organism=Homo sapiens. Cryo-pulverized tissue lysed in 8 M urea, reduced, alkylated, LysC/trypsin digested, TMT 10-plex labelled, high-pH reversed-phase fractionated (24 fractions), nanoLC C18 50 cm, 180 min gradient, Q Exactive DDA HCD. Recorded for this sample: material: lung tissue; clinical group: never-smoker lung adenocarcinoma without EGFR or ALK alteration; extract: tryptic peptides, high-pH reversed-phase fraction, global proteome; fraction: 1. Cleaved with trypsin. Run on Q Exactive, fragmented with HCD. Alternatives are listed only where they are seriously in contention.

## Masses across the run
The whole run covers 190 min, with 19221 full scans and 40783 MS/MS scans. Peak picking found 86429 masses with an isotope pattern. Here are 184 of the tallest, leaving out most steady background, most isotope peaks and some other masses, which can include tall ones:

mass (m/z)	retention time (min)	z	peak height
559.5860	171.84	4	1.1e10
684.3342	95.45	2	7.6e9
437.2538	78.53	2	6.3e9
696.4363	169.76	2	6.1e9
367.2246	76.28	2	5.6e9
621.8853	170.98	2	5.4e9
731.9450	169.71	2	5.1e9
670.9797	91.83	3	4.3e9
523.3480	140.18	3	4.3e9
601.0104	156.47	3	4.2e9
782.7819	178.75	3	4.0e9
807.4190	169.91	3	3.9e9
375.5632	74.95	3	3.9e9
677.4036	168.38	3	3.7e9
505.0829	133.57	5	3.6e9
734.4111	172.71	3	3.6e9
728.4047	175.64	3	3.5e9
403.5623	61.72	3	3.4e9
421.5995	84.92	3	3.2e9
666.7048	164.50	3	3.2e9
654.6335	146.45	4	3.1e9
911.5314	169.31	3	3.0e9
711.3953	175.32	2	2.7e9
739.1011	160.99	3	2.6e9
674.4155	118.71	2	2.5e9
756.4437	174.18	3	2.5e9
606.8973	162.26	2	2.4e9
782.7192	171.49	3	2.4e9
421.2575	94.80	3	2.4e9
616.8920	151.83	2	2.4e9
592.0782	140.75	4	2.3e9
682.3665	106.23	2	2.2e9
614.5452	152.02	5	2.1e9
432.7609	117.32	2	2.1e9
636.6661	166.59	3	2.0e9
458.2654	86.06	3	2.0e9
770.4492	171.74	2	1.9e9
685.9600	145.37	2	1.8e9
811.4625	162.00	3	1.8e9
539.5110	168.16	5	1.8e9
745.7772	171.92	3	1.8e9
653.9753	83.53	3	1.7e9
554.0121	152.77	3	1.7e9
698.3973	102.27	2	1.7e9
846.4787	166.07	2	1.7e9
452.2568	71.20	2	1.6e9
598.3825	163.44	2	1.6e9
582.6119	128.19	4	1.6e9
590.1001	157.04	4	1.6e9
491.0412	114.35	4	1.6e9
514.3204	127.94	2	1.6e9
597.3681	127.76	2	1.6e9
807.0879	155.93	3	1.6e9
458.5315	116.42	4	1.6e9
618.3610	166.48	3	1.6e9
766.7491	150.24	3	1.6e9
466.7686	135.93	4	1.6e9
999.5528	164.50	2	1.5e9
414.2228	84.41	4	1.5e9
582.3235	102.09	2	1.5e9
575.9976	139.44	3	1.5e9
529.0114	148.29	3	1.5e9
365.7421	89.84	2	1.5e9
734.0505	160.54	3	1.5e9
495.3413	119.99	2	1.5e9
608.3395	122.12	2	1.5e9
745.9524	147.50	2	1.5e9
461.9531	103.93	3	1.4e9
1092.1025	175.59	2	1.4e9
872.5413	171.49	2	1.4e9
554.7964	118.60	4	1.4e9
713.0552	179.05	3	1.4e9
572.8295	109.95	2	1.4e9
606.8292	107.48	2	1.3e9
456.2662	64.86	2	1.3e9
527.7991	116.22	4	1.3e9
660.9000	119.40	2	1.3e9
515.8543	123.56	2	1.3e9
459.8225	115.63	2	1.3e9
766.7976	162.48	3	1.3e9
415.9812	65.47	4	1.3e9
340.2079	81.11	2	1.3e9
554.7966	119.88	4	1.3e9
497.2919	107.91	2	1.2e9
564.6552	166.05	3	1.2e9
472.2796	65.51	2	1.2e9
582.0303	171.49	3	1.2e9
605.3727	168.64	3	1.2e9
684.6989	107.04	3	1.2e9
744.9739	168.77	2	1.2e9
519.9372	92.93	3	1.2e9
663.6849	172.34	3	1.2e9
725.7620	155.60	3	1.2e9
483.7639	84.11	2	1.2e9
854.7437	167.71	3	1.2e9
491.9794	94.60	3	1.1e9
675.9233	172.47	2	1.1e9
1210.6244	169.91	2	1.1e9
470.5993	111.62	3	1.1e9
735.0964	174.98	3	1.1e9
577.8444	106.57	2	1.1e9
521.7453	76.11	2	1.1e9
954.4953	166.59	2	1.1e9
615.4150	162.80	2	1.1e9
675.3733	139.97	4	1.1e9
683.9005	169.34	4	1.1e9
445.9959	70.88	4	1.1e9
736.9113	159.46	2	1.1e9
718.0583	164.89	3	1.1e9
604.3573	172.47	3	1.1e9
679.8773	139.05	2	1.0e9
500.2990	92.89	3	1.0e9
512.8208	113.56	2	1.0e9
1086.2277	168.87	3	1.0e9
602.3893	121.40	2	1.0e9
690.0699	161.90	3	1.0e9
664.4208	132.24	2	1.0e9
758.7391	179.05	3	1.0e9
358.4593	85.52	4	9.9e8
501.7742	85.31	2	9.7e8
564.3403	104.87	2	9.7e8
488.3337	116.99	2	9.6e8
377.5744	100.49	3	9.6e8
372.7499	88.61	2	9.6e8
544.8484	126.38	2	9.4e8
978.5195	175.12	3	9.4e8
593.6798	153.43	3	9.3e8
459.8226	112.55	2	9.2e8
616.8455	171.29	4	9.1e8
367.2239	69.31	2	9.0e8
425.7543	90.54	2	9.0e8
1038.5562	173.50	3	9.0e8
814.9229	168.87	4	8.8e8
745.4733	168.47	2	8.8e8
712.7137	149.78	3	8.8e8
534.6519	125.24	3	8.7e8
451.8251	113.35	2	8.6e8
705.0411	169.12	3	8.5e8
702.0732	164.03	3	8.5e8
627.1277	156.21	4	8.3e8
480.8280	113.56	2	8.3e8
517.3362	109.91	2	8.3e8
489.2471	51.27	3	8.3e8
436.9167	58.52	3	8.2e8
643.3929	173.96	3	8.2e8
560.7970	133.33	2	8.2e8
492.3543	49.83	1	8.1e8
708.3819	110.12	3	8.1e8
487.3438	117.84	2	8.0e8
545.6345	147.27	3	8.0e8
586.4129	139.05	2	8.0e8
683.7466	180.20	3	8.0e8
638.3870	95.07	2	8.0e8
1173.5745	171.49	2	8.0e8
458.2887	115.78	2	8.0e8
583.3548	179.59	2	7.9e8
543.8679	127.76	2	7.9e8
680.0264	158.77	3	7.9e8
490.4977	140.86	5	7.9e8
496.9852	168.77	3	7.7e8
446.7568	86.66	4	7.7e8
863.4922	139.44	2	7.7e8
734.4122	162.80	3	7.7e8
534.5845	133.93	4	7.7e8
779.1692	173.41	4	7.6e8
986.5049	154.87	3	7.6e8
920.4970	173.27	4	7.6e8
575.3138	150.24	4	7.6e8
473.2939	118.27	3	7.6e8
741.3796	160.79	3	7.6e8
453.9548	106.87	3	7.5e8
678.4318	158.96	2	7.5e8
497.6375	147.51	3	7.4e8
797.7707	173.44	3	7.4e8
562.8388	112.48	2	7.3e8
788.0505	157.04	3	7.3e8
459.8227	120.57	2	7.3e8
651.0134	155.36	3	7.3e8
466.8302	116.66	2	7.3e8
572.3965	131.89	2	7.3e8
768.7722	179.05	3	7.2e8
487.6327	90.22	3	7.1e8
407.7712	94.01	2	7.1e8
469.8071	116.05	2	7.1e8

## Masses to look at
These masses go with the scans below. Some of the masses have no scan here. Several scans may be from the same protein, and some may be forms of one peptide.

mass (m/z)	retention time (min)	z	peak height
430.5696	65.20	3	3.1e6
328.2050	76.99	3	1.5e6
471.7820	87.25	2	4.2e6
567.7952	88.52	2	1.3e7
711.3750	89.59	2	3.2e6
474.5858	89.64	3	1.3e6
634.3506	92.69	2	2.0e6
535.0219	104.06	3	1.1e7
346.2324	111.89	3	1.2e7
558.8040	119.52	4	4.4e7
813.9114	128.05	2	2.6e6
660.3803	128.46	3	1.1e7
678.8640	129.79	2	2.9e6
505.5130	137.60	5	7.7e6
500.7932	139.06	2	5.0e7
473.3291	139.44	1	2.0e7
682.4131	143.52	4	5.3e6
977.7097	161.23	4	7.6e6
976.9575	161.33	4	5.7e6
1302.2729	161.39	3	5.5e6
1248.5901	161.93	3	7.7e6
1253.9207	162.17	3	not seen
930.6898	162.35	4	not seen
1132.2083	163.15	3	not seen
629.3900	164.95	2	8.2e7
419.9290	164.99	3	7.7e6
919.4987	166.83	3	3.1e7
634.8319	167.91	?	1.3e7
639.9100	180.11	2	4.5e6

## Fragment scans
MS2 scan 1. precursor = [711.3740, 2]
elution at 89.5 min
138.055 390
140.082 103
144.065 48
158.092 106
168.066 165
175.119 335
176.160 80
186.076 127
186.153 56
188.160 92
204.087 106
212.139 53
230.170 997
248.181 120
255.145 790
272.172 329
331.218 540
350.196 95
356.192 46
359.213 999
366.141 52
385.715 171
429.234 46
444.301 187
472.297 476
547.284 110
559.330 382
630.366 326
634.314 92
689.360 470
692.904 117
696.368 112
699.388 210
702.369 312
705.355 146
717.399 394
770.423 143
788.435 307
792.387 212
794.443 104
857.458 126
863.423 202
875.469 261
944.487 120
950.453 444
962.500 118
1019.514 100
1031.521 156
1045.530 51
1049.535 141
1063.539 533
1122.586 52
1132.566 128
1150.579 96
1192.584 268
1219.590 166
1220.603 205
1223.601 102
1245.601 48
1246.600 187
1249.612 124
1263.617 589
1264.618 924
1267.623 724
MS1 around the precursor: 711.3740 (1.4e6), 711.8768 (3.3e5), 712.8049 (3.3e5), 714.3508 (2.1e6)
Explained peaks: y1 +R = 175.119, y2 +P = 272.172, y5 +SST = 547.284, y6 +S = 634.314, y7 +A = 705.355, y8 +S = 792.387, y9 +A = 863.423, y10 +S = 950.453, y11 +L = 1063.539, b1 +(+229.16)-E = 359.213, b2 +L = 472.297, b3 +S = 559.330, b4 +A = 630.366, b5 +S = 717.399, b6 +A = 788.435, b7 +S = 875.469, b8 +S = 962.500, b9 +S = 1049.535, b10 +T = 1150.579, y1-NH3 = 158.092, y2-NH3 = 255.145, y3-NH3 = 356.192, y11-H2O = 1045.530, b5-H2O = 699.388, b6-H2O = 770.423, b7-H2O = 857.458, b8-H2O = 944.487, b9-H2O = 1031.521, b10-H2O = 1132.566, a1 = 331.218, a2 = 444.301, a10 = 1122.586, prec-H2O++ = 702.369, tag ion = 230.170
Putative peptide: (+229.16)-ELSASASSSTPR
Posterior probability: 0.99
Protein: BICD family-like cargo adapter 2 (BICDL2, A1A5D9)

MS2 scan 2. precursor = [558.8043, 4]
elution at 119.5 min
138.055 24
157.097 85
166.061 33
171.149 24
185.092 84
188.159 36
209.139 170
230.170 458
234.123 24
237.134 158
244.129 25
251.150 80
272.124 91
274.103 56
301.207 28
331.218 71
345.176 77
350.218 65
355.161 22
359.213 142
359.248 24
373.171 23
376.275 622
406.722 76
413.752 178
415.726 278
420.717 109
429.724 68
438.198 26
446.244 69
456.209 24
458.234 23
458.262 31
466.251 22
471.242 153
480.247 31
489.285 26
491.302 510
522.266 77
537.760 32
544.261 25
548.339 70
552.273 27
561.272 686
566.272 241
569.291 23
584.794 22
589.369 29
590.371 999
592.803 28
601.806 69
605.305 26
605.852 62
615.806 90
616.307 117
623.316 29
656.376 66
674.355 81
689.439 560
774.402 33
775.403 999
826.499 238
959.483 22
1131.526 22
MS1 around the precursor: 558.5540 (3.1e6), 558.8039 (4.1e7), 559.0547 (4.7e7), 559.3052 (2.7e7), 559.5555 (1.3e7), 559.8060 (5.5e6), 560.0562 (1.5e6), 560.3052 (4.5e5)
Explained peaks: y1 +K(+229.16) = 376.275, y2 +D = 491.302, y3 +V = 590.371, y4 +V = 689.439, y5 +H = 826.499, y5++ = 413.752, y8++ +GVI = 548.339, b1 +(+229.16)-E = 359.213, b2 +S = 446.244, b3 +D = 561.272, b4 +I = 674.355, y1-NH3 = 359.248, b7-CH4SO = 959.483, a1 = 331.218, int. GV = 157.097, int. HV-CO = 209.139, int. HV = 237.134, int. IH = 251.150, int. VIH = 350.218, tag ion = 230.170
Putative peptide: (+229.16)-ESDIM(+15.99)TTNGVIHVVDK(+229.16)
Posterior probability: 0.99
Protein: Periostin (POSTN, Q15063)

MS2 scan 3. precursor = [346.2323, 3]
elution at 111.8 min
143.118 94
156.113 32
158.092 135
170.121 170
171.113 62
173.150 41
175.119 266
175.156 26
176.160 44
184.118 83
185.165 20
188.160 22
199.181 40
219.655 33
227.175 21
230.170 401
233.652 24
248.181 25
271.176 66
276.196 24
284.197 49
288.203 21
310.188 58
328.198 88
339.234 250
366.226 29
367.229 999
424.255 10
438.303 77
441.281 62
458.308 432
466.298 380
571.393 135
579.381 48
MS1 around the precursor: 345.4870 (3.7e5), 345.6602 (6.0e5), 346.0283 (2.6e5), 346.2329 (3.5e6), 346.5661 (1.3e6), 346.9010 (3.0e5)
Explained peaks: y1 +R = 175.119, y2 +L = 288.203, y4 +LG = 458.308, y5 +L = 571.393, b1 +(+229.16)-H = 367.229, b1++ = 184.118, b2 +V = 466.298, b2++ = 233.652, b3 +L = 579.381, y1-NH3 = 158.092, y2-NH3 = 271.176, y3-NH3 = 328.198, y4-NH3 = 441.281, a1 = 339.234, a2 = 438.303, int. LG-CO = 143.118, int. LG = 171.113, int. LL-CO = 199.181, int. LL = 227.175, int. LLG = 284.197, tag ion = 230.170
Putative peptide: (+229.16)-HVLLGLR
Posterior probability: 0.65
Alternatives: other - 0.35
Protein: FERM domain-containing protein 8 (FRMD8, Q9BZ67), if the peptide is right

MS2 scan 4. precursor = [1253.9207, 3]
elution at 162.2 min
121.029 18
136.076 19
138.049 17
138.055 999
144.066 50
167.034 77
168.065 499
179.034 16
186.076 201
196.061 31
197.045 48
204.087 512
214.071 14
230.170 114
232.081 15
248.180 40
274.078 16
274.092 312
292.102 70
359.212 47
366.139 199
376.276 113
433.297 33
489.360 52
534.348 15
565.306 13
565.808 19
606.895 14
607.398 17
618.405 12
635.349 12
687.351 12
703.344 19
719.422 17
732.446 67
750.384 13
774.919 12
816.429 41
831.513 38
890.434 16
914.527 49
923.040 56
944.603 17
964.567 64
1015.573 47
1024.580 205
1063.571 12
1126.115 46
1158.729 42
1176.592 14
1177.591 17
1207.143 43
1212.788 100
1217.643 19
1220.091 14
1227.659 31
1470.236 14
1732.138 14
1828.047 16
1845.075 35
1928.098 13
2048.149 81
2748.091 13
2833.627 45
Explained peaks: y1 +K(+229.16) = 376.276, y2 +L = 489.360, y3 +E = 618.405, y4 +N = 732.446, y5 +V = 831.513, y6 +L = 944.603, y8 +TL = 1158.729, b1 +(+229.16)-E = 359.212, b4 +VND = 687.351, HexNAc fragment = 138.055, HexNAc fragment = 144.066, HexNAc-2H2O = 168.065, HexNAc-H2O = 186.076, HexNAc = 204.087, NeuAc-H2O = 274.092, NeuAc = 292.102, HexHexNAc = 366.139, Y0++ = 923.040, Y1++ = 1024.580, Y2++ = 1126.115, Y3++ = 1207.143, Y0 = 1845.075, Y1 = 2048.149, tag ion = 230.170
Putative peptide: (+229.16)-EVN(+1913.68)DTLLVNELK(+229.16) via the M+1 peak
Posterior probability: 0.90
Protein: Periostin (POSTN, Q15063)

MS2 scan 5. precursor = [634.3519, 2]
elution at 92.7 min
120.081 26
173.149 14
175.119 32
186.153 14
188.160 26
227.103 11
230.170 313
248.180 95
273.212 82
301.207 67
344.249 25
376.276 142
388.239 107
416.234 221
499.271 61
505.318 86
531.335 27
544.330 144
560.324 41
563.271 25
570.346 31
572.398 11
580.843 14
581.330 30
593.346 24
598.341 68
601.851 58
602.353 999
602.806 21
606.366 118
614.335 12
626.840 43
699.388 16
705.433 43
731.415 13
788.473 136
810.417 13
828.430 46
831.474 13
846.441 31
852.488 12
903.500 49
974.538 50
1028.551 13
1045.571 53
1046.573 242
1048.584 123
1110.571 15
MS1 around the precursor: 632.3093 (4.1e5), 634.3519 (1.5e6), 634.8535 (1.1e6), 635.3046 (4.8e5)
Explained peaks: y1 +K(+229.16) = 376.276, y2 +E = 505.318, y3 +T = 606.366, y4 +V = 705.433, b1 +(+229.16)-A = 301.207, b2 +D = 416.234, b3 +M(+15.99) = 563.271, y5-CH4SO = 788.473, y6-CH4SO = 903.500, b3-CH4SO = 499.271, b4-CH4SO = 598.341, b5-CH4SO = 699.388, b6-CH4SO = 828.430, a1 = 273.212, a2 = 388.239, prec-CH4SO++ = 602.353, tag ion = 230.170
Putative peptide: (+229.16)-ADM(+15.99)VTEK(+229.16)
Posterior probability: 0.99
Protein: Signal transducer and activator of transcription 6 (STAT6, P42226)

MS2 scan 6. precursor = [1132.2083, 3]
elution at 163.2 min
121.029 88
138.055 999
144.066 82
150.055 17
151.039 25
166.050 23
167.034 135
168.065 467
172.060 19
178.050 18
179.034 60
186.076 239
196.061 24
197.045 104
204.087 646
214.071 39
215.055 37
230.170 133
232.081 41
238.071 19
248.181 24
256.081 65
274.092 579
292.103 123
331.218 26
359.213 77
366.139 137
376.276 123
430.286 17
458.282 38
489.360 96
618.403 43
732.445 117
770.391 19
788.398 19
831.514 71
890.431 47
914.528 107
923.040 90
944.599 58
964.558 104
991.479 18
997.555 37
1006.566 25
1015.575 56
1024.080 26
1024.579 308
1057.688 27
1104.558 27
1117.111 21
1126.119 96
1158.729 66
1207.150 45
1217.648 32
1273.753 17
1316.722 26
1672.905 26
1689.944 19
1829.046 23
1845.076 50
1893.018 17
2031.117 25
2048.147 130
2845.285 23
Explained peaks: y1 +K(+229.16) = 376.276, y2 +L = 489.360, y3 +E = 618.403, y4 +N = 732.445, y5 +V = 831.514, y6 +L = 944.599, y7 +L = 1057.688, y8 +T = 1158.729, y9 +D = 1273.753, b1 +(+229.16)-E = 359.213, b2 +V = 458.282, b5 +NDT = 788.398, b5-H2O = 770.391, a1 = 331.218, a2 = 430.286, HexNAc fragment = 138.055, HexNAc fragment = 144.066, HexNAc-2H2O = 168.065, HexNAc-H2O = 186.076, HexNAc = 204.087, NeuAc-H2O = 274.092, NeuAc = 292.103, HexHexNAc = 366.139, Y0++ = 923.040, Y1++ = 1024.579, Y2++ = 1126.119, Y3++ = 1207.150, Y0 = 1845.076, Y1 = 2048.147, tag ion = 230.170
Putative peptide: (+229.16)-EVN(+1548.54)DTLLVNELK(+229.16) via the M+1 peak
Posterior probability: 0.90
Protein: Periostin (POSTN, Q15063)

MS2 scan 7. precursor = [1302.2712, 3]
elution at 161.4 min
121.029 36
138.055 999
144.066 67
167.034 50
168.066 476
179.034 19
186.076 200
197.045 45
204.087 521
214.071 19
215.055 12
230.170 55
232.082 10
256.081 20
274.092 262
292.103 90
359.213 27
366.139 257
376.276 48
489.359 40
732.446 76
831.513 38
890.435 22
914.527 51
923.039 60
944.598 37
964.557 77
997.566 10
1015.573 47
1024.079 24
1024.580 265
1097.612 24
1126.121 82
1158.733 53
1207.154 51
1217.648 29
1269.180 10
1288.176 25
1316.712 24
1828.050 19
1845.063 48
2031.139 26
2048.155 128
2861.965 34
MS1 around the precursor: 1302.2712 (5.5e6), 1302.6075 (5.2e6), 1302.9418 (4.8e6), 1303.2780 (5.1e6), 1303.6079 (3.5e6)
Explained peaks: y1 +K(+229.16) = 376.276, y2 +L = 489.359, y4 +NE = 732.446, y5 +V = 831.513, y6 +L = 944.598, y8 +TL = 1158.733, b1 +(+229.16)-E = 359.213, HexNAc fragment = 138.055, HexNAc fragment = 144.066, HexNAc-2H2O = 168.066, HexNAc-H2O = 186.076, HexNAc = 204.087, NeuAc-H2O = 274.092, NeuAc = 292.103, HexHexNAc = 366.139, Y0++ = 923.039, Y1++ = 1024.580, Y1+Fuc++ = 1097.612, Y2++ = 1126.121, Y3++ = 1207.154, Y4++ = 1288.176, Y0 = 1845.063, Y1 = 2048.155, tag ion = 230.170
Putative peptide: (+229.16)-EVN(+2059.73)DTLLVNELK(+229.16)
Posterior probability: 0.90
Protein: Periostin (POSTN, Q15063)

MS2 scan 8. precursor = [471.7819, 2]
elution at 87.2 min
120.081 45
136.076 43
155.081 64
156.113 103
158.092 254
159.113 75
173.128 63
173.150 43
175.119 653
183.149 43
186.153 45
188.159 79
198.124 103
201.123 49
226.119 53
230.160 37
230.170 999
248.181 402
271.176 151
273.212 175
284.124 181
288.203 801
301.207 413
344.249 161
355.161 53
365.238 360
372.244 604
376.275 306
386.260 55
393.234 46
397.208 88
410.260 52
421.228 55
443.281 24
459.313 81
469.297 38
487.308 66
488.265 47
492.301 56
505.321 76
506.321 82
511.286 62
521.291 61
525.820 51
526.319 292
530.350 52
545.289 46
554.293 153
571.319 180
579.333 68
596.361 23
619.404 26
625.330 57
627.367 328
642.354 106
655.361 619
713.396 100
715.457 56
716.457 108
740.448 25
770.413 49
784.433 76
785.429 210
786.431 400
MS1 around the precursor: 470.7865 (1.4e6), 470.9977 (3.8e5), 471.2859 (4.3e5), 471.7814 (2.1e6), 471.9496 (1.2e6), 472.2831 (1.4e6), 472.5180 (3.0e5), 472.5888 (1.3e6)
Explained peaks: y1 +R = 175.119, y2 +L = 288.203, y5 +PGE = 571.319, y6 +A = 642.354, b1 +(+229.16)-A = 301.207, b2 +A = 372.244, b3 +P = 469.297, b4 +G = 526.319, b5 +E = 655.361, y1-NH3 = 158.092, y2-NH3 = 271.176, y5-NH3 = 554.293, y6-NH3 = 625.330, a1 = 273.212, a2 = 344.249, a5 = 627.367, int. PG = 155.081, int. APG = 226.119, int. PGE = 284.124, int. APGE = 355.161, int. PGEL = 397.208, tag ion = 230.170
Putative peptide: (+229.16)-AAPGELR
Posterior probability: 0.85
Alternatives: other - 0.15
Protein: Cyclin-dependent kinase 16 (CDK16, Q00536)

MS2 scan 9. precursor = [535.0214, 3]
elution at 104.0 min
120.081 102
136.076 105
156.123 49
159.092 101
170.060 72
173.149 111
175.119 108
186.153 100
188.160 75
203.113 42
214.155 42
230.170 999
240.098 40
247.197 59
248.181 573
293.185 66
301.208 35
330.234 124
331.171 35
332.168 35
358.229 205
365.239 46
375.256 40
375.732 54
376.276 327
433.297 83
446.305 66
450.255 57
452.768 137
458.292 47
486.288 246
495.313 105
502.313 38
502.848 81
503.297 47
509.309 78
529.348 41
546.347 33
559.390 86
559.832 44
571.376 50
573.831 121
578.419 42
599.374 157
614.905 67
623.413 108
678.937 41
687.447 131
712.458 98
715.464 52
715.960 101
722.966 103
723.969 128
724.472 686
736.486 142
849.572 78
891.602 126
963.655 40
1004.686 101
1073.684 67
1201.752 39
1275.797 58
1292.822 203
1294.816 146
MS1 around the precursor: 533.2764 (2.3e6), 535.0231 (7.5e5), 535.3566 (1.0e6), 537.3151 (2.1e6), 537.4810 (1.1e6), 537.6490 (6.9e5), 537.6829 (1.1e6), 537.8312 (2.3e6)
Explained peaks: y1 +K(+229.16) = 376.276, y4 +GTK(+229.16) = 891.602, y4++ = 446.305, y5 +L = 1004.686, y5++ = 502.848, y6++ +I = 559.390, y7++ +Q = 623.413, b1 +(+229.16)-Q = 358.229, b2 +Q = 486.288, b3 +I = 599.374, b4 +L = 712.458, y7-NH3++ = 614.905, a1 = 330.234, a2 = 458.292, a3 = 571.376, prec-NH3+++ = 529.348, tag ion = 230.170
Putative peptide: (+229.16)-QQILGTK(+229.16)K(+229.16)
Posterior probability: 0.98
Protein: Periostin (POSTN, Q15063)

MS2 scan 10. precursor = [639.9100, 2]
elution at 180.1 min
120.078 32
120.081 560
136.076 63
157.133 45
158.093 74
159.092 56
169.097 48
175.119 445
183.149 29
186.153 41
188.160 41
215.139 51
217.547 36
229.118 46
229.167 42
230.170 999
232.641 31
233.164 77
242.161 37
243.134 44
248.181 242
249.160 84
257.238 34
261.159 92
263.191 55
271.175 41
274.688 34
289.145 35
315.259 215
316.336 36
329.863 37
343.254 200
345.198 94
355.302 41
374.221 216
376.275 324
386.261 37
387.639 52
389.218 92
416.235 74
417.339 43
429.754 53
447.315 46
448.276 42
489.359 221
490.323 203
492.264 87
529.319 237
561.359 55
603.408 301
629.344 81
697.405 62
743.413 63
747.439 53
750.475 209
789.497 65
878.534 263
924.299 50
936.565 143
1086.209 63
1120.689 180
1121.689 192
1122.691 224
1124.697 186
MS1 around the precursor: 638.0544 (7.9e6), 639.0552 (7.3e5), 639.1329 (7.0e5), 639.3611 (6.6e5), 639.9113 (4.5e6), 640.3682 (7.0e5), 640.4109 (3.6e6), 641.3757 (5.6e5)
Explained peaks: y1 +R = 175.119, y6 = 789.497, y7 +F = 936.565, b1 +(+229.16)-L = 343.254, b2 +F = 490.323, b3 +L = 603.408, b4 +F = 750.475, b5 +Q = 878.534, y1-NH3 = 158.093, y2-NH3 = 271.175, a1 = 315.259, int. LFQ = 389.218, imm F = 120.081, tag ion = 230.170
Putative peptide: (+229.16)-LFLFQLLR
Posterior probability: 0.98
Protein: Cyclin-dependent kinase 16 (CDK16, Q00536) (or a close relative)

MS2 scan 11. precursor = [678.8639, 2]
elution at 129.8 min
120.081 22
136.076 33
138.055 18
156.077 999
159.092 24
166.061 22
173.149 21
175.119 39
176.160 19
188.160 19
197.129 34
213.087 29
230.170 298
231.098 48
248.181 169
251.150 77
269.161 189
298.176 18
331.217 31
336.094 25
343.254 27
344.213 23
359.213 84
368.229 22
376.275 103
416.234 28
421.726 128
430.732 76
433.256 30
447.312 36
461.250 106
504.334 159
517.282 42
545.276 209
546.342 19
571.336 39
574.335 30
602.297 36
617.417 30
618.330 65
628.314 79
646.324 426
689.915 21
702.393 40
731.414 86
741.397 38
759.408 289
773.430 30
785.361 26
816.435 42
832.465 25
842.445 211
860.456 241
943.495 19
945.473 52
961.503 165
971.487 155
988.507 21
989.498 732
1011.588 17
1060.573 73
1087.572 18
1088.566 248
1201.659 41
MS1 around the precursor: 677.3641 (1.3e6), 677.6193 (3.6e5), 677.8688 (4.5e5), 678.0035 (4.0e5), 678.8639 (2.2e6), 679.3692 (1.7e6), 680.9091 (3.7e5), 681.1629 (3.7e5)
Explained peaks: y1 +H = 156.077, y2 +I = 269.161, y3 +V = 368.229, b1 +(+229.16)-E = 359.213, b2 +G = 416.234, b3 +E = 545.276, b4 +T = 646.324, b5 +I = 759.408, b6 +T = 860.456, b7 +E = 989.498, b8 +V = 1088.566, b9 +I = 1201.659, y2-H2O = 251.150, b4-H2O = 628.314, b5-H2O = 741.397, b6-H2O = 842.445, b7-H2O = 971.487, a1 = 331.217, a3 = 517.282, a4 = 618.330, a5 = 731.414, a6 = 832.465, a7 = 961.503, a8 = 1060.573, int. ET-H2O = 213.087, int. ET = 231.098, tag ion = 230.170
Putative peptide: (+229.16)-EGETITEVIH
Posterior probability: 0.99
Protein: Periostin (POSTN, Q15063)

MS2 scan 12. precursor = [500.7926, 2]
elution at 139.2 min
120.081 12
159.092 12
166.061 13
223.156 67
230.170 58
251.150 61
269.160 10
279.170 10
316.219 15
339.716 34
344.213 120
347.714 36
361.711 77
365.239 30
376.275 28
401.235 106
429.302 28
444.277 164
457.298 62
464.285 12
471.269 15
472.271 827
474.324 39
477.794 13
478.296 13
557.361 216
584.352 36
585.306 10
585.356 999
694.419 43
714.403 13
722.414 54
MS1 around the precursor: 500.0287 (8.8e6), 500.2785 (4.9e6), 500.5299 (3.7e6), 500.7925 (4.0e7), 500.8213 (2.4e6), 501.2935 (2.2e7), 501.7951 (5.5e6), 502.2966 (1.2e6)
Explained peaks: y2 +IF = 279.170, b1 +(+229.16)-N = 344.213, b2 +G = 401.235, b3 +A = 472.271, b4 +I = 585.356, b5 +H = 722.414, b5++ = 361.711, a1 = 316.219, a3 = 444.277, a4 = 557.361, a5 = 694.419, int. IH-CO = 223.156, int. IH = 251.150, imm F = 120.081, tag ion = 230.170
Putative peptide: (+229.16)-NGAIHIF
Posterior probability: 0.90
Protein: Periostin (POSTN, Q15063)

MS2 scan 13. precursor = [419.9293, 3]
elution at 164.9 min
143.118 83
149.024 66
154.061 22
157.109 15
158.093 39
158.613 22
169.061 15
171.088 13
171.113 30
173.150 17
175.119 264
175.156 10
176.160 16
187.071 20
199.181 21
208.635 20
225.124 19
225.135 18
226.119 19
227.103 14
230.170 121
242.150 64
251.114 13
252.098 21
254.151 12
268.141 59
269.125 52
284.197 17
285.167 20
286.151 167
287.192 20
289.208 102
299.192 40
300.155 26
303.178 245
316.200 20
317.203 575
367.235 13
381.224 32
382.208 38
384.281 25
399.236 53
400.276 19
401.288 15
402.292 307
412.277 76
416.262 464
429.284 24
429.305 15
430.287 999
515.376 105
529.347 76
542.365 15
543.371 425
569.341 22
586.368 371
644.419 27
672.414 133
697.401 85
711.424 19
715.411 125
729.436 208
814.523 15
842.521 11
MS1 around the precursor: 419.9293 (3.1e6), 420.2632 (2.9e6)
Explained peaks: y1 +R = 175.119, y2 +Q = 303.178, y3 +L = 416.262, y3++ = 208.635, y4 +L = 529.347, y5 +G = 586.368, y6 +E = 715.411, b1 +(+229.16)-S = 317.203, b2 +L = 430.287, b3 +L = 543.371, b4 +E = 672.414, b5 +G = 729.436, b6 +L = 842.521, y1-H2O = 157.109, y1-NH3 = 158.093, y2-H2O = 285.167, y2-NH3 = 286.151, y3-NH3 = 399.236, y5-NH3 = 569.341, y6-H2O = 697.401, b2-H2O = 412.277, b5-H2O = 711.424, a1 = 289.208, a2 = 402.292, a3 = 515.376, a4 = 644.419, a6 = 814.523, int. GL-CO = 143.118, int. EG-H2O = 169.061, int. GL = 171.113, int. EG = 187.071, int. LQ = 242.150, int. GLL = 284.197, int. LEG = 300.155, tag ion = 230.170
Putative peptide: (+229.16)-SLLEGLLQR
Posterior probability: 0.99
Protein: Beta-adrenergic receptor kinase 1 (GRK2, P25098) (or a close relative)

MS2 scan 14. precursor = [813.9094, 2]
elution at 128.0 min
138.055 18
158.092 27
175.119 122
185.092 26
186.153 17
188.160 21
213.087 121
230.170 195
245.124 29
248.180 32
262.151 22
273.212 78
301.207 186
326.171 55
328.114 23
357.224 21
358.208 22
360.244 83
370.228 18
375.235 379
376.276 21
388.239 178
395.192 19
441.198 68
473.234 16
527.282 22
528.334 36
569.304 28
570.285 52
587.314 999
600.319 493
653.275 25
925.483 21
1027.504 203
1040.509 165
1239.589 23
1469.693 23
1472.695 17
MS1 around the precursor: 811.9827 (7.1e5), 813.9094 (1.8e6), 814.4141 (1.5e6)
Explained peaks: y1 +R = 175.119, y2 +S = 262.151, y3 +L = 375.235, y5 +PD = 587.314, y9 = 1027.504, y11 +PD = 1239.589, b1 +(+229.16)-A = 301.207, b2 +S = 388.239, b4 +PD = 600.319, b7 +PDL = 925.483, b8 +D = 1040.509, y1-NH3 = 158.092, y2-NH3 = 245.124, y3-H2O = 357.224, y3-NH3 = 358.208, y4-NH3 = 473.234, y5-H2O = 569.304, y5-NH3 = 570.285, b2-H2O = 370.228, a1 = 273.212, a2 = 360.244, int. SP = 185.092, int. PD = 213.087, int. PDL = 326.171, int. DPD = 328.114, int. DPDL = 441.198, int. PDPDLD = 653.275, tag ion = 230.170
Putative peptide: (+229.16)-ASPDPDLDPDLSR
Posterior probability: 0.99
Protein: 2-(3-amino-3-carboxypropyl)histidine synthase subunit 2 (DPH2, Q9BQC3)

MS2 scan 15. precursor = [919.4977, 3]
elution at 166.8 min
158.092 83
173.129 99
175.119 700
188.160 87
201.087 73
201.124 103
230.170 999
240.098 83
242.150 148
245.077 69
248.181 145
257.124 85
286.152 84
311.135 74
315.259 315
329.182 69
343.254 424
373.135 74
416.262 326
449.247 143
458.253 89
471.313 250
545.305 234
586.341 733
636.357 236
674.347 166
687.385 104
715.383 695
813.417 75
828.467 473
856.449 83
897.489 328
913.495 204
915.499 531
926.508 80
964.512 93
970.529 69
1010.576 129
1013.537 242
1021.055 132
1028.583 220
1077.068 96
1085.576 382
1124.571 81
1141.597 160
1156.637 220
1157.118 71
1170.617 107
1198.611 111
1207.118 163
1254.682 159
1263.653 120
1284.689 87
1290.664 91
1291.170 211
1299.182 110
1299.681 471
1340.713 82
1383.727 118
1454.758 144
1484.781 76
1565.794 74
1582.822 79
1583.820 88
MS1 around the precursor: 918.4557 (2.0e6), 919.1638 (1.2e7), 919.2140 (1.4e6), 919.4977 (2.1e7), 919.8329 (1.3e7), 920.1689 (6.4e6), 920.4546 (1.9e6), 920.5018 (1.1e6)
Explained peaks: y1 +R = 175.119, y3 +LQ = 416.262, y4 +E = 545.305, y5 +E = 674.347, y10++ = 636.357, y16++ = 964.512, y17++ +I = 1021.055, y18++ +E = 1085.576, y20++ +QD = 1207.118, b1 +(+229.16)-L = 343.254, b2 +Q = 471.313, b3 +D = 586.341, b4 +E = 715.383, b5 +I = 828.467, b6 +S = 915.499, b7 +L = 1028.583, b8 +Q = 1156.637, b9 +Q = 1284.689, b11 +AE = 1484.781, b18++ = 1170.617, y1-NH3 = 158.092, y2-NH3 = 286.152, y6-NH3 = 813.417, y7-NH3 = 926.508, y8-NH3 = 1013.537, y9-NH3 = 1141.597, y10-NH3 = 1254.682, y11-NH3 = 1383.727, y12-NH3 = 1454.758, y13-NH3 = 1582.822, y18-NH3++ = 1077.068, y20-NH3++ = 1198.611, b6-H2O = 897.489, b7-H2O = 1010.576, a1 = 315.259, a4 = 687.385, prec-NH3+++ = 913.495, int. IS-CO = 173.129, int. AE = 201.087, int. IS = 201.124, int. LQ = 242.150, int. DE = 245.077, int. QQ = 257.124, int. SLQ = 329.182, int. QDE = 373.135, tag ion = 230.170, y13-NH3 isotope = 1583.820
Putative peptide: (+229.16)-LQDEISLQQAELQSLREELQR via the M+1 peak
Posterior probability: 0.99
Protein: BICD family-like cargo adapter 2 (BICDL2, A1A5D9)

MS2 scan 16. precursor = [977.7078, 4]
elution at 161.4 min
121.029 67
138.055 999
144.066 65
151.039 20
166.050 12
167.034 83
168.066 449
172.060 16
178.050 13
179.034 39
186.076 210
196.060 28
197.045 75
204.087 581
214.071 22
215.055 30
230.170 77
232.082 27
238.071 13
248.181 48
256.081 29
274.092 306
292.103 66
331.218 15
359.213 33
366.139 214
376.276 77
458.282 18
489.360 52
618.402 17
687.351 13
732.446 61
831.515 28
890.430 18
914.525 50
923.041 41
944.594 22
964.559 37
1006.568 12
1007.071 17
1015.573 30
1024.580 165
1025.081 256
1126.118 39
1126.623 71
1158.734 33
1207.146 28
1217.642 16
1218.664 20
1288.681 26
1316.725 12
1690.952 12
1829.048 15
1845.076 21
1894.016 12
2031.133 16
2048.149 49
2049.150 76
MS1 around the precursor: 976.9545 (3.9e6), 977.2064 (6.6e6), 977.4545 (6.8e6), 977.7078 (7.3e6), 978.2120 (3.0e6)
Explained peaks: y1 +K(+229.16) = 376.276, y2 +L = 489.360, y3 +E = 618.402, y4 +N = 732.446, y5 +V = 831.515, y6 +L = 944.594, y8 +TL = 1158.734, b1 +(+229.16)-E = 359.213, b2 +V = 458.282, b4 +ND = 687.351, a1 = 331.218, HexNAc fragment = 138.055, HexNAc fragment = 144.066, HexNAc-2H2O = 168.066, HexNAc-H2O = 186.076, HexNAc = 204.087, HexHexNAc = 366.139, Y0++ = 923.041, Y1++ = 1024.580, Y2++ = 1126.118, Y3++ = 1207.146, Y0 = 1845.076, Y1 = 2048.149, tag ion = 230.170, Y1++ isotope = 1025.081, Y2++ isotope = 1126.623, Y1 isotope = 2049.150
Putative peptide: (+229.16)-EVNDTLLVNELK(+229.16) with an N-glycan of about 2061 Da, composition not settled, taking the precursor as the M+2 isotope peak
Posterior probability: 0.90
Protein: Periostin (POSTN, Q15063)

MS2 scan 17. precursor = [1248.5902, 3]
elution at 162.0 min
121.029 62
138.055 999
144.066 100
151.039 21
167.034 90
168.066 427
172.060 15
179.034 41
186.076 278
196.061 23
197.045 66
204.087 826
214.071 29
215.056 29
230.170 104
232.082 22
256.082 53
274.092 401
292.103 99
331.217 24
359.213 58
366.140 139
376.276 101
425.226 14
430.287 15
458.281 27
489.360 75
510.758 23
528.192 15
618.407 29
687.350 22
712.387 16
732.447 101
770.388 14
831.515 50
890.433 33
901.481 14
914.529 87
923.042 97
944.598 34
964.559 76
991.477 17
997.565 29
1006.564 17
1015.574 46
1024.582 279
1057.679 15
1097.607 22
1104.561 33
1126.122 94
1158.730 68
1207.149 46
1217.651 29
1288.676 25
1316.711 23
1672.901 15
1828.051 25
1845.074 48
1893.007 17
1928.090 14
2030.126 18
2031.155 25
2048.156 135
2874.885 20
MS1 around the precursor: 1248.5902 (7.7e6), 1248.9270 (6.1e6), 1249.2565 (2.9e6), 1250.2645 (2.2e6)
Explained peaks: y1 +K(+229.16) = 376.276, y2 +L = 489.360, y3 +E = 618.407, y4 +N = 732.447, y5 +V = 831.515, y6 +L = 944.598, y7 +L = 1057.679, y8 +T = 1158.730, b1 +(+229.16)-E = 359.213, b2 +V = 458.281, b4 +ND = 687.350, b6 +TL = 901.481, b5-H2O = 770.388, a1 = 331.217, a2 = 430.287, HexNAc fragment = 138.055, HexNAc fragment = 144.066, HexNAc-2H2O = 168.066, HexNAc-H2O = 186.076, HexNAc = 204.087, NeuAc-H2O = 274.092, NeuAc = 292.103, HexHexNAc = 366.140, Hex2HexNAc = 528.192, Y0++ = 923.042, Y1++ = 1024.582, Y1+Fuc++ = 1097.607, Y2++ = 1126.122, Y3++ = 1207.149, Y0 = 1845.074, Y1 = 2048.156, tag ion = 230.170
Putative peptide: (+229.16)-EVN(+1897.68)DTLLVNELK(+229.16) via the M+1 peak
Posterior probability: 0.90
Protein: Periostin (POSTN, Q15063)

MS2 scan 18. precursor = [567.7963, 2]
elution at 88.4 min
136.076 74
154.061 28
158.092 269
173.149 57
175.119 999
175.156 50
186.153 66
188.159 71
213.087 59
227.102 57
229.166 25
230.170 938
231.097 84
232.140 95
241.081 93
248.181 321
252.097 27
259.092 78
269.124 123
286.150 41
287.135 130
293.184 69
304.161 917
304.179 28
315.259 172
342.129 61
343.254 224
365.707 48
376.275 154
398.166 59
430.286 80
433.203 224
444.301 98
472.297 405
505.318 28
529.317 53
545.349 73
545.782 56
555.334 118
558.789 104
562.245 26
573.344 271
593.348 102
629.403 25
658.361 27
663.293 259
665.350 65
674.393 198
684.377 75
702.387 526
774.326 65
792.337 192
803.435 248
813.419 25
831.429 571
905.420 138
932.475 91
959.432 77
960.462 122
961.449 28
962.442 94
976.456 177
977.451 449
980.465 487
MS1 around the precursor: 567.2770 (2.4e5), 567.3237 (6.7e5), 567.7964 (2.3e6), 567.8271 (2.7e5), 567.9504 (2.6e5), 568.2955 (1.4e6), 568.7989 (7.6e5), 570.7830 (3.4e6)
Explained peaks: y1 +R = 175.119, y2 +E = 304.161, y3 +E = 433.203, y4 +E = 562.245, y5 +T = 663.293, y6 +E = 792.337, b1 +(+229.16)-L = 343.254, b2 +E = 472.297, b3 +T = 573.344, b4 +E = 702.387, b5 +E = 831.429, y1-NH3 = 158.092, y2-H2O = 286.150, y2-NH3 = 287.135, y6-H2O = 774.326, b3-H2O = 555.334, b4-H2O = 684.377, b5-H2O = 813.419, a1 = 315.259, a2 = 444.301, a3 = 545.349, a4 = 674.393, a5 = 803.435, prec-H2O++ = 558.789, int. ET-H2O = 213.087, int. ET = 231.097, int. EE-H2O = 241.081, int. EE = 259.092, tag ion = 230.170
Putative peptide: (+229.16)-LETEEER
Posterior probability: 0.99
Protein: Beta-adrenergic receptor kinase 1 (GRK2, P25098)

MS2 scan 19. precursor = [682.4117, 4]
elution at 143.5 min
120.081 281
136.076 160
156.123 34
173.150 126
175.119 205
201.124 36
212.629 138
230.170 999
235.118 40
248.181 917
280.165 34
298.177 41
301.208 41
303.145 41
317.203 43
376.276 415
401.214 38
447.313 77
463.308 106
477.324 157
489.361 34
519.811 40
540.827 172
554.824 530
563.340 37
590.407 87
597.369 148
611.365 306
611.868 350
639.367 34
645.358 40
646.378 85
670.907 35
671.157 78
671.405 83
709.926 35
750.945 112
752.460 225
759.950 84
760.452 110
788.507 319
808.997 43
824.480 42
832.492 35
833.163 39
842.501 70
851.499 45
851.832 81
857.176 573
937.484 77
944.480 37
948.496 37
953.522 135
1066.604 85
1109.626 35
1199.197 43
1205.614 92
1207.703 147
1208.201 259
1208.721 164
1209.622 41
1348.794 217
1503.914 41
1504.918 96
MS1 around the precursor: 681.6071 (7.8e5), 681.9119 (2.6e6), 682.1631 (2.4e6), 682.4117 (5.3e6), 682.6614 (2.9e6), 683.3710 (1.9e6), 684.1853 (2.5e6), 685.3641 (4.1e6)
Explained peaks: y1 +K(+229.16) = 376.276, y2 +T = 477.324, y3 +L = 590.407, y5 +PT = 788.507, y11 = 1503.914, y11++ = 752.460, y12++ +I = 808.997, b6++ = 554.824, b7++ +I = 611.365, b10++ +PVT = 759.950, b13+++ +VYR = 646.378, b10-H2O++ = 750.945, int. PVT-H2O = 280.165, int. PVT = 298.177, imm F = 120.081, imm Y = 136.076, tag ion = 230.170, b7++ isotope = 611.868, b10++ isotope = 760.452, y11 isotope = 1504.918
Putative peptide: (+229.16)-GSTFK(+229.16)EIPVTVYRPTLTK(+229.16) via the M+2 peak
Posterior probability: 0.90
Protein: a variant or close relative of Periostin (POSTN, Q15063)

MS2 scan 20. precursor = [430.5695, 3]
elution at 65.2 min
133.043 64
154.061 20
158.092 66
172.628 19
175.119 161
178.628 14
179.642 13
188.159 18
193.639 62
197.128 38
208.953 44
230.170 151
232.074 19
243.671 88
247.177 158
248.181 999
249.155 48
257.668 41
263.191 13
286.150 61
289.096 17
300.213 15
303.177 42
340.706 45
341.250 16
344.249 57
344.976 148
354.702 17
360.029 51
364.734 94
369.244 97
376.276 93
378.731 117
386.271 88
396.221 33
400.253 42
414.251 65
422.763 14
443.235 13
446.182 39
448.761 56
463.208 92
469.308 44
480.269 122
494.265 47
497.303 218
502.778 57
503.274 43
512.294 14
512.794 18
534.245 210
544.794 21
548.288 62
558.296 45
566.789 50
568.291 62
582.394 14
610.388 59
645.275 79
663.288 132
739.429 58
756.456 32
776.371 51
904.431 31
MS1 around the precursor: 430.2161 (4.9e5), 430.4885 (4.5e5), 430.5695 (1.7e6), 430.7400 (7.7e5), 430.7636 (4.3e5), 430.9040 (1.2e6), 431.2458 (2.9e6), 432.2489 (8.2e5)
Explained peaks: y1 +R = 175.119, y2 +Q = 303.177, y3 +C(+57.02) = 463.208, y4 +A = 534.245, y5 +E = 663.288, y6 +L = 776.371, y7 +Q = 904.431, b1 +(+229.16)-R = 386.271, b1++ = 193.639, b2++ +Q = 257.668, b4 +LE = 756.456, b4++ = 378.731, b5++ +A = 414.251, b6++ +C(+57.02) = 494.265, b7++ +Q = 558.296, y1-NH3 = 158.092, y2-NH3 = 286.150, y3-NH3 = 446.182, y5-H2O = 645.275, b2-NH3 = 497.303, b2-NH3++ = 249.155, b3-NH3 = 610.388, b4-NH3 = 739.429, imm C(cam) = 133.043, tag ion = 230.170
Putative peptide: (+229.16)-RQLEAC(+57.02)QR
Posterior probability: 0.99
Protein: 2'-5'-oligoadenylate synthase 1 (OAS1, P00973)

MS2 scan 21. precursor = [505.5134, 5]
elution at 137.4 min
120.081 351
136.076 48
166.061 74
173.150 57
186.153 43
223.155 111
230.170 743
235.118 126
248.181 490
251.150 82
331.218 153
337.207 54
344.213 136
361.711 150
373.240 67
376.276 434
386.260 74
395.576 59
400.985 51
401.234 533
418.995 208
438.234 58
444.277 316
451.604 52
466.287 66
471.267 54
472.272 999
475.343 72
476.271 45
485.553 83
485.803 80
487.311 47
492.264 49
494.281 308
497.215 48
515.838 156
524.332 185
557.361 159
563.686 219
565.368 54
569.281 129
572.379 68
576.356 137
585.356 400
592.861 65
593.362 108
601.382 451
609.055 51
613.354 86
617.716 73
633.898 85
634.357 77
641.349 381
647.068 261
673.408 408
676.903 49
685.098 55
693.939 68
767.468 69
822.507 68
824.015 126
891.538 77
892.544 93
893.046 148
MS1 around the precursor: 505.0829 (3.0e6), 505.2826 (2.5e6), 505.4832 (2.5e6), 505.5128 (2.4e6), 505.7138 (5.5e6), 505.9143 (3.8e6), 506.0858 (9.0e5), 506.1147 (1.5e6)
Compared with scan 12, this peptide measures about 1522.96 Da heavier. The peaks in common include that scan's b1, b2, b3, b4 and b5++.
Explained peaks: y1 +K(+229.16) = 376.276, y3 +AE = 576.356, y4 +P = 673.408, y4++ = 337.207, y5++ +K(+229.16) = 515.838, y6++ +I = 572.379, y10+++ = 563.686, y11+++ +I = 601.382, y12+++ +H = 647.068, b1 +(+229.16)-N = 344.213, b2 +G = 401.234, b3 +A = 472.272, b4 +I = 585.356, b5++ +H = 361.711, b9++ = 634.357, b12+++ +IIK(+229.16) = 617.716, y2-H2O = 487.311, a2 = 373.240, a3 = 444.277, a4 = 557.361, int. IH-CO = 223.155, int. IH = 251.150, imm F = 120.081, tag ion = 230.170
Putative peptide: (+229.16)-NGAIHIFREIIK(+229.16)PAEK(+229.16)
Posterior probability: 0.99
Protein: Periostin (POSTN, Q15063)

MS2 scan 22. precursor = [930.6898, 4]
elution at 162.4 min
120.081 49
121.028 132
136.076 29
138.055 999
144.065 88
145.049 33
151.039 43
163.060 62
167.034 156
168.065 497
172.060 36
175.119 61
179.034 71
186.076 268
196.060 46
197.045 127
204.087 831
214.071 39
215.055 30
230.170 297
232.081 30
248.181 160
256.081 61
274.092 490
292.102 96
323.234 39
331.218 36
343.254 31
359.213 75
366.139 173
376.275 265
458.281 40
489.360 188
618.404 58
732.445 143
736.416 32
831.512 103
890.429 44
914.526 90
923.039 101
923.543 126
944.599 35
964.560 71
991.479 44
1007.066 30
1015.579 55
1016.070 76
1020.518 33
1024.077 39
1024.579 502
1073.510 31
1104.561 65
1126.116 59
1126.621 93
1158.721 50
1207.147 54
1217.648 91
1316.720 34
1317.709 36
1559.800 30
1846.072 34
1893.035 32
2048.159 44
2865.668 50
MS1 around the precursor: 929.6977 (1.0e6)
Explained peaks: y1 +K(+229.16) = 376.275, y2 +L = 489.360, y3 +E = 618.404, y4 +N = 732.445, y5 +V = 831.512, y6 +L = 944.599, y8 +TL = 1158.721, b1 +(+229.16)-E = 359.213, b2 +V = 458.281, a1 = 331.218, HexNAc fragment = 138.055, HexNAc fragment = 144.065, HexNAc-2H2O = 168.065, HexNAc-H2O = 186.076, HexNAc = 204.087, NeuAc-H2O = 274.092, NeuAc = 292.102, HexHexNAc = 366.139, Y0++ = 923.039, Y1++ = 1024.579, Y2++ = 1126.116, Y3++ = 1207.147, Y1 = 2048.159, tag ion = 230.170, Y0++ isotope = 923.543, Y2++ isotope = 1126.621
Putative peptide: (+229.16)-EVN(+1872.65)DTLLVNELK(+229.16) via the M+2 peak
Posterior probability: 0.90
Protein: Periostin (POSTN, Q15063)

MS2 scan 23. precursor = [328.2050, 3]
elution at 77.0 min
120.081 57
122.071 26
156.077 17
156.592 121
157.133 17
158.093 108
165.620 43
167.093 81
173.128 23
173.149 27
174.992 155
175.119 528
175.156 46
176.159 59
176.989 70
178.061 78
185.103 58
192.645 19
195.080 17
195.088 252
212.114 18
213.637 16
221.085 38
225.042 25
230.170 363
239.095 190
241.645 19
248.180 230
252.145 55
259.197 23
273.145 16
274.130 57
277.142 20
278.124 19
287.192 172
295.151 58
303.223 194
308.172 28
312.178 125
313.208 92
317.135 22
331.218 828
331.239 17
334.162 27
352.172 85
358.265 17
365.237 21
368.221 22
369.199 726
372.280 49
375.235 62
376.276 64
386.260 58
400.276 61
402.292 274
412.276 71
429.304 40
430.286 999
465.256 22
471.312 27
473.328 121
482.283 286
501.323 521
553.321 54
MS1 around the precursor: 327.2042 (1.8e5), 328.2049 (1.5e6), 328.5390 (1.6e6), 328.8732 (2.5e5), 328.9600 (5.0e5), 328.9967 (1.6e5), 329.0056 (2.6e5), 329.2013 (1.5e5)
Explained peaks: y1 +R = 175.119, y2 +H = 312.178, y2++ = 156.592, y3 +G = 369.199, y3++ = 185.103, y4 +L = 482.283, y4++ = 241.645, y5 +A = 553.321, b1 +(+229.16)-T = 331.218, b2 +V = 430.286, b3 +A = 501.323, y1-NH3 = 158.093, y2-NH3 = 295.151, y3-NH3 = 352.172, y4-NH3 = 465.256, b2-H2O = 412.276, a1 = 303.223, a2 = 402.292, a3 = 473.328, int. GH-CO = 167.093, int. GH = 195.088, int. LGH = 308.172, tag ion = 230.170
Putative peptide: (+229.16)-TVALGHR
Posterior probability: 0.99
Protein: 26S proteasome non-ATPase regulatory subunit 6 (PSMD6, Q15008)

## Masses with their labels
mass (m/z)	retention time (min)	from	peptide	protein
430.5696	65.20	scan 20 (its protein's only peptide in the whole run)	(+229.16)-RQLEAC(+57.02)QR	OAS1 (rests on one peptide)
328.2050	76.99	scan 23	(+229.16)-TVALGHR	PSMD6
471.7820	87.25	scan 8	(+229.16)-AAPGELR	CDK16
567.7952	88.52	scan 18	(+229.16)-LETEEER	GRK2
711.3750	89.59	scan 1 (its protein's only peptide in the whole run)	(+229.16)-ELSASASSSTPR	BICDL2 (rests on one peptide)
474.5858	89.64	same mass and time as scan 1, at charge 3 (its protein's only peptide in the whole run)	(+229.16)-ELSASASSSTPR	BICDL2 (rests on one peptide)
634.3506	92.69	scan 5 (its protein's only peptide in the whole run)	(+229.16)-ADM(+15.99)VTEK(+229.16)	STAT6 (rests on one peptide)
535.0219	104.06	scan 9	(+229.16)-QQILGTK(+229.16)K(+229.16)	POSTN
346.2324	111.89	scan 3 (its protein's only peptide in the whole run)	(+229.16)-HVLLGLR (uncertain)	FRMD8, if the peptide is right (rests on one peptide)
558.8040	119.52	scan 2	(+229.16)-ESDIM(+15.99)TTNGVIHVVDK(+229.16)	POSTN
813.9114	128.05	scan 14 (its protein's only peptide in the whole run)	(+229.16)-ASPDPDLDPDLSR	DPH2 (rests on one peptide)
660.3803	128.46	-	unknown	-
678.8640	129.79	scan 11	(+229.16)-EGETITEVIH	POSTN
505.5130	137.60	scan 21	(+229.16)-NGAIHIFREIIK(+229.16)PAEK(+229.16)	POSTN
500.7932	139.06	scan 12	(+229.16)-NGAIHIF	POSTN
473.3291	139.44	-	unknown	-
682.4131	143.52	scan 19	(+229.16)-GSTFK(+229.16)EIPVTVYRPTLTK(+229.16) via the M+2 peak	a variant or close relative of POSTN
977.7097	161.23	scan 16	(+229.16)-EVNDTLLVNELK(+229.16) plus an N-glycan near 2061 Da; its composition is open, taking the precursor as the M+2 isotope peak	POSTN
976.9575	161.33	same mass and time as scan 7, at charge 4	(+229.16)-EVN(+2059.73)DTLLVNELK(+229.16)	POSTN
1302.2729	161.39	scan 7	(+229.16)-EVN(+2059.73)DTLLVNELK(+229.16)	POSTN
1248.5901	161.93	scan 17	(+229.16)-EVN(+1897.68)DTLLVNELK(+229.16) via the M+1 peak	POSTN
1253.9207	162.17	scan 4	(+229.16)-EVN(+1913.68)DTLLVNELK(+229.16) via the M+1 peak	POSTN
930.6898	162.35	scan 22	(+229.16)-EVN(+1872.65)DTLLVNELK(+229.16) via the M+2 peak	POSTN
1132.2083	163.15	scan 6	(+229.16)-EVN(+1548.54)DTLLVNELK(+229.16) via the M+1 peak	POSTN
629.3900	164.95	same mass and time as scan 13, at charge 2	(+229.16)-SLLEGLLQR	GRK2 (or a close relative)
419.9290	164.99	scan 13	(+229.16)-SLLEGLLQR	GRK2 (or a close relative)
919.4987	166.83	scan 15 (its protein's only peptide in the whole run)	(+229.16)-LQDEISLQQAELQSLREELQR via the M+1 peak	BICDL2 (rests on one peptide)
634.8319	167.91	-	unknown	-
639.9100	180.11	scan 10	(+229.16)-LFLFQLLR	CDK16 (or a close relative)

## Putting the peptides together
- Scans 1 and 15: 2 peptides of BICD family-like cargo adapter 2 (BICDL2, A1A5D9). These scans cover residues 366-386 and 471-482 of its 508 residues.
- Scans 2, 4, 6, 7, 9, 11, 12, 16, 17, 19, 21 and 22: 7 peptides of Periostin (POSTN, Q15063) or of its close relatives.
- Scans 8 and 10: 2 peptides of Cyclin-dependent kinase 16 (CDK16, Q00536). These scans cover residues 51-57 and 265-272 of its 496 residues. 1 of the peptides could also come from a close relative.
- Scans 13 and 18: 2 peptides of Beta-adrenergic receptor kinase 1 (GRK2, P25098). These scans cover residues 95-101 and 423-431 of its 689 residues. 1 of the peptides could also come from a close relative.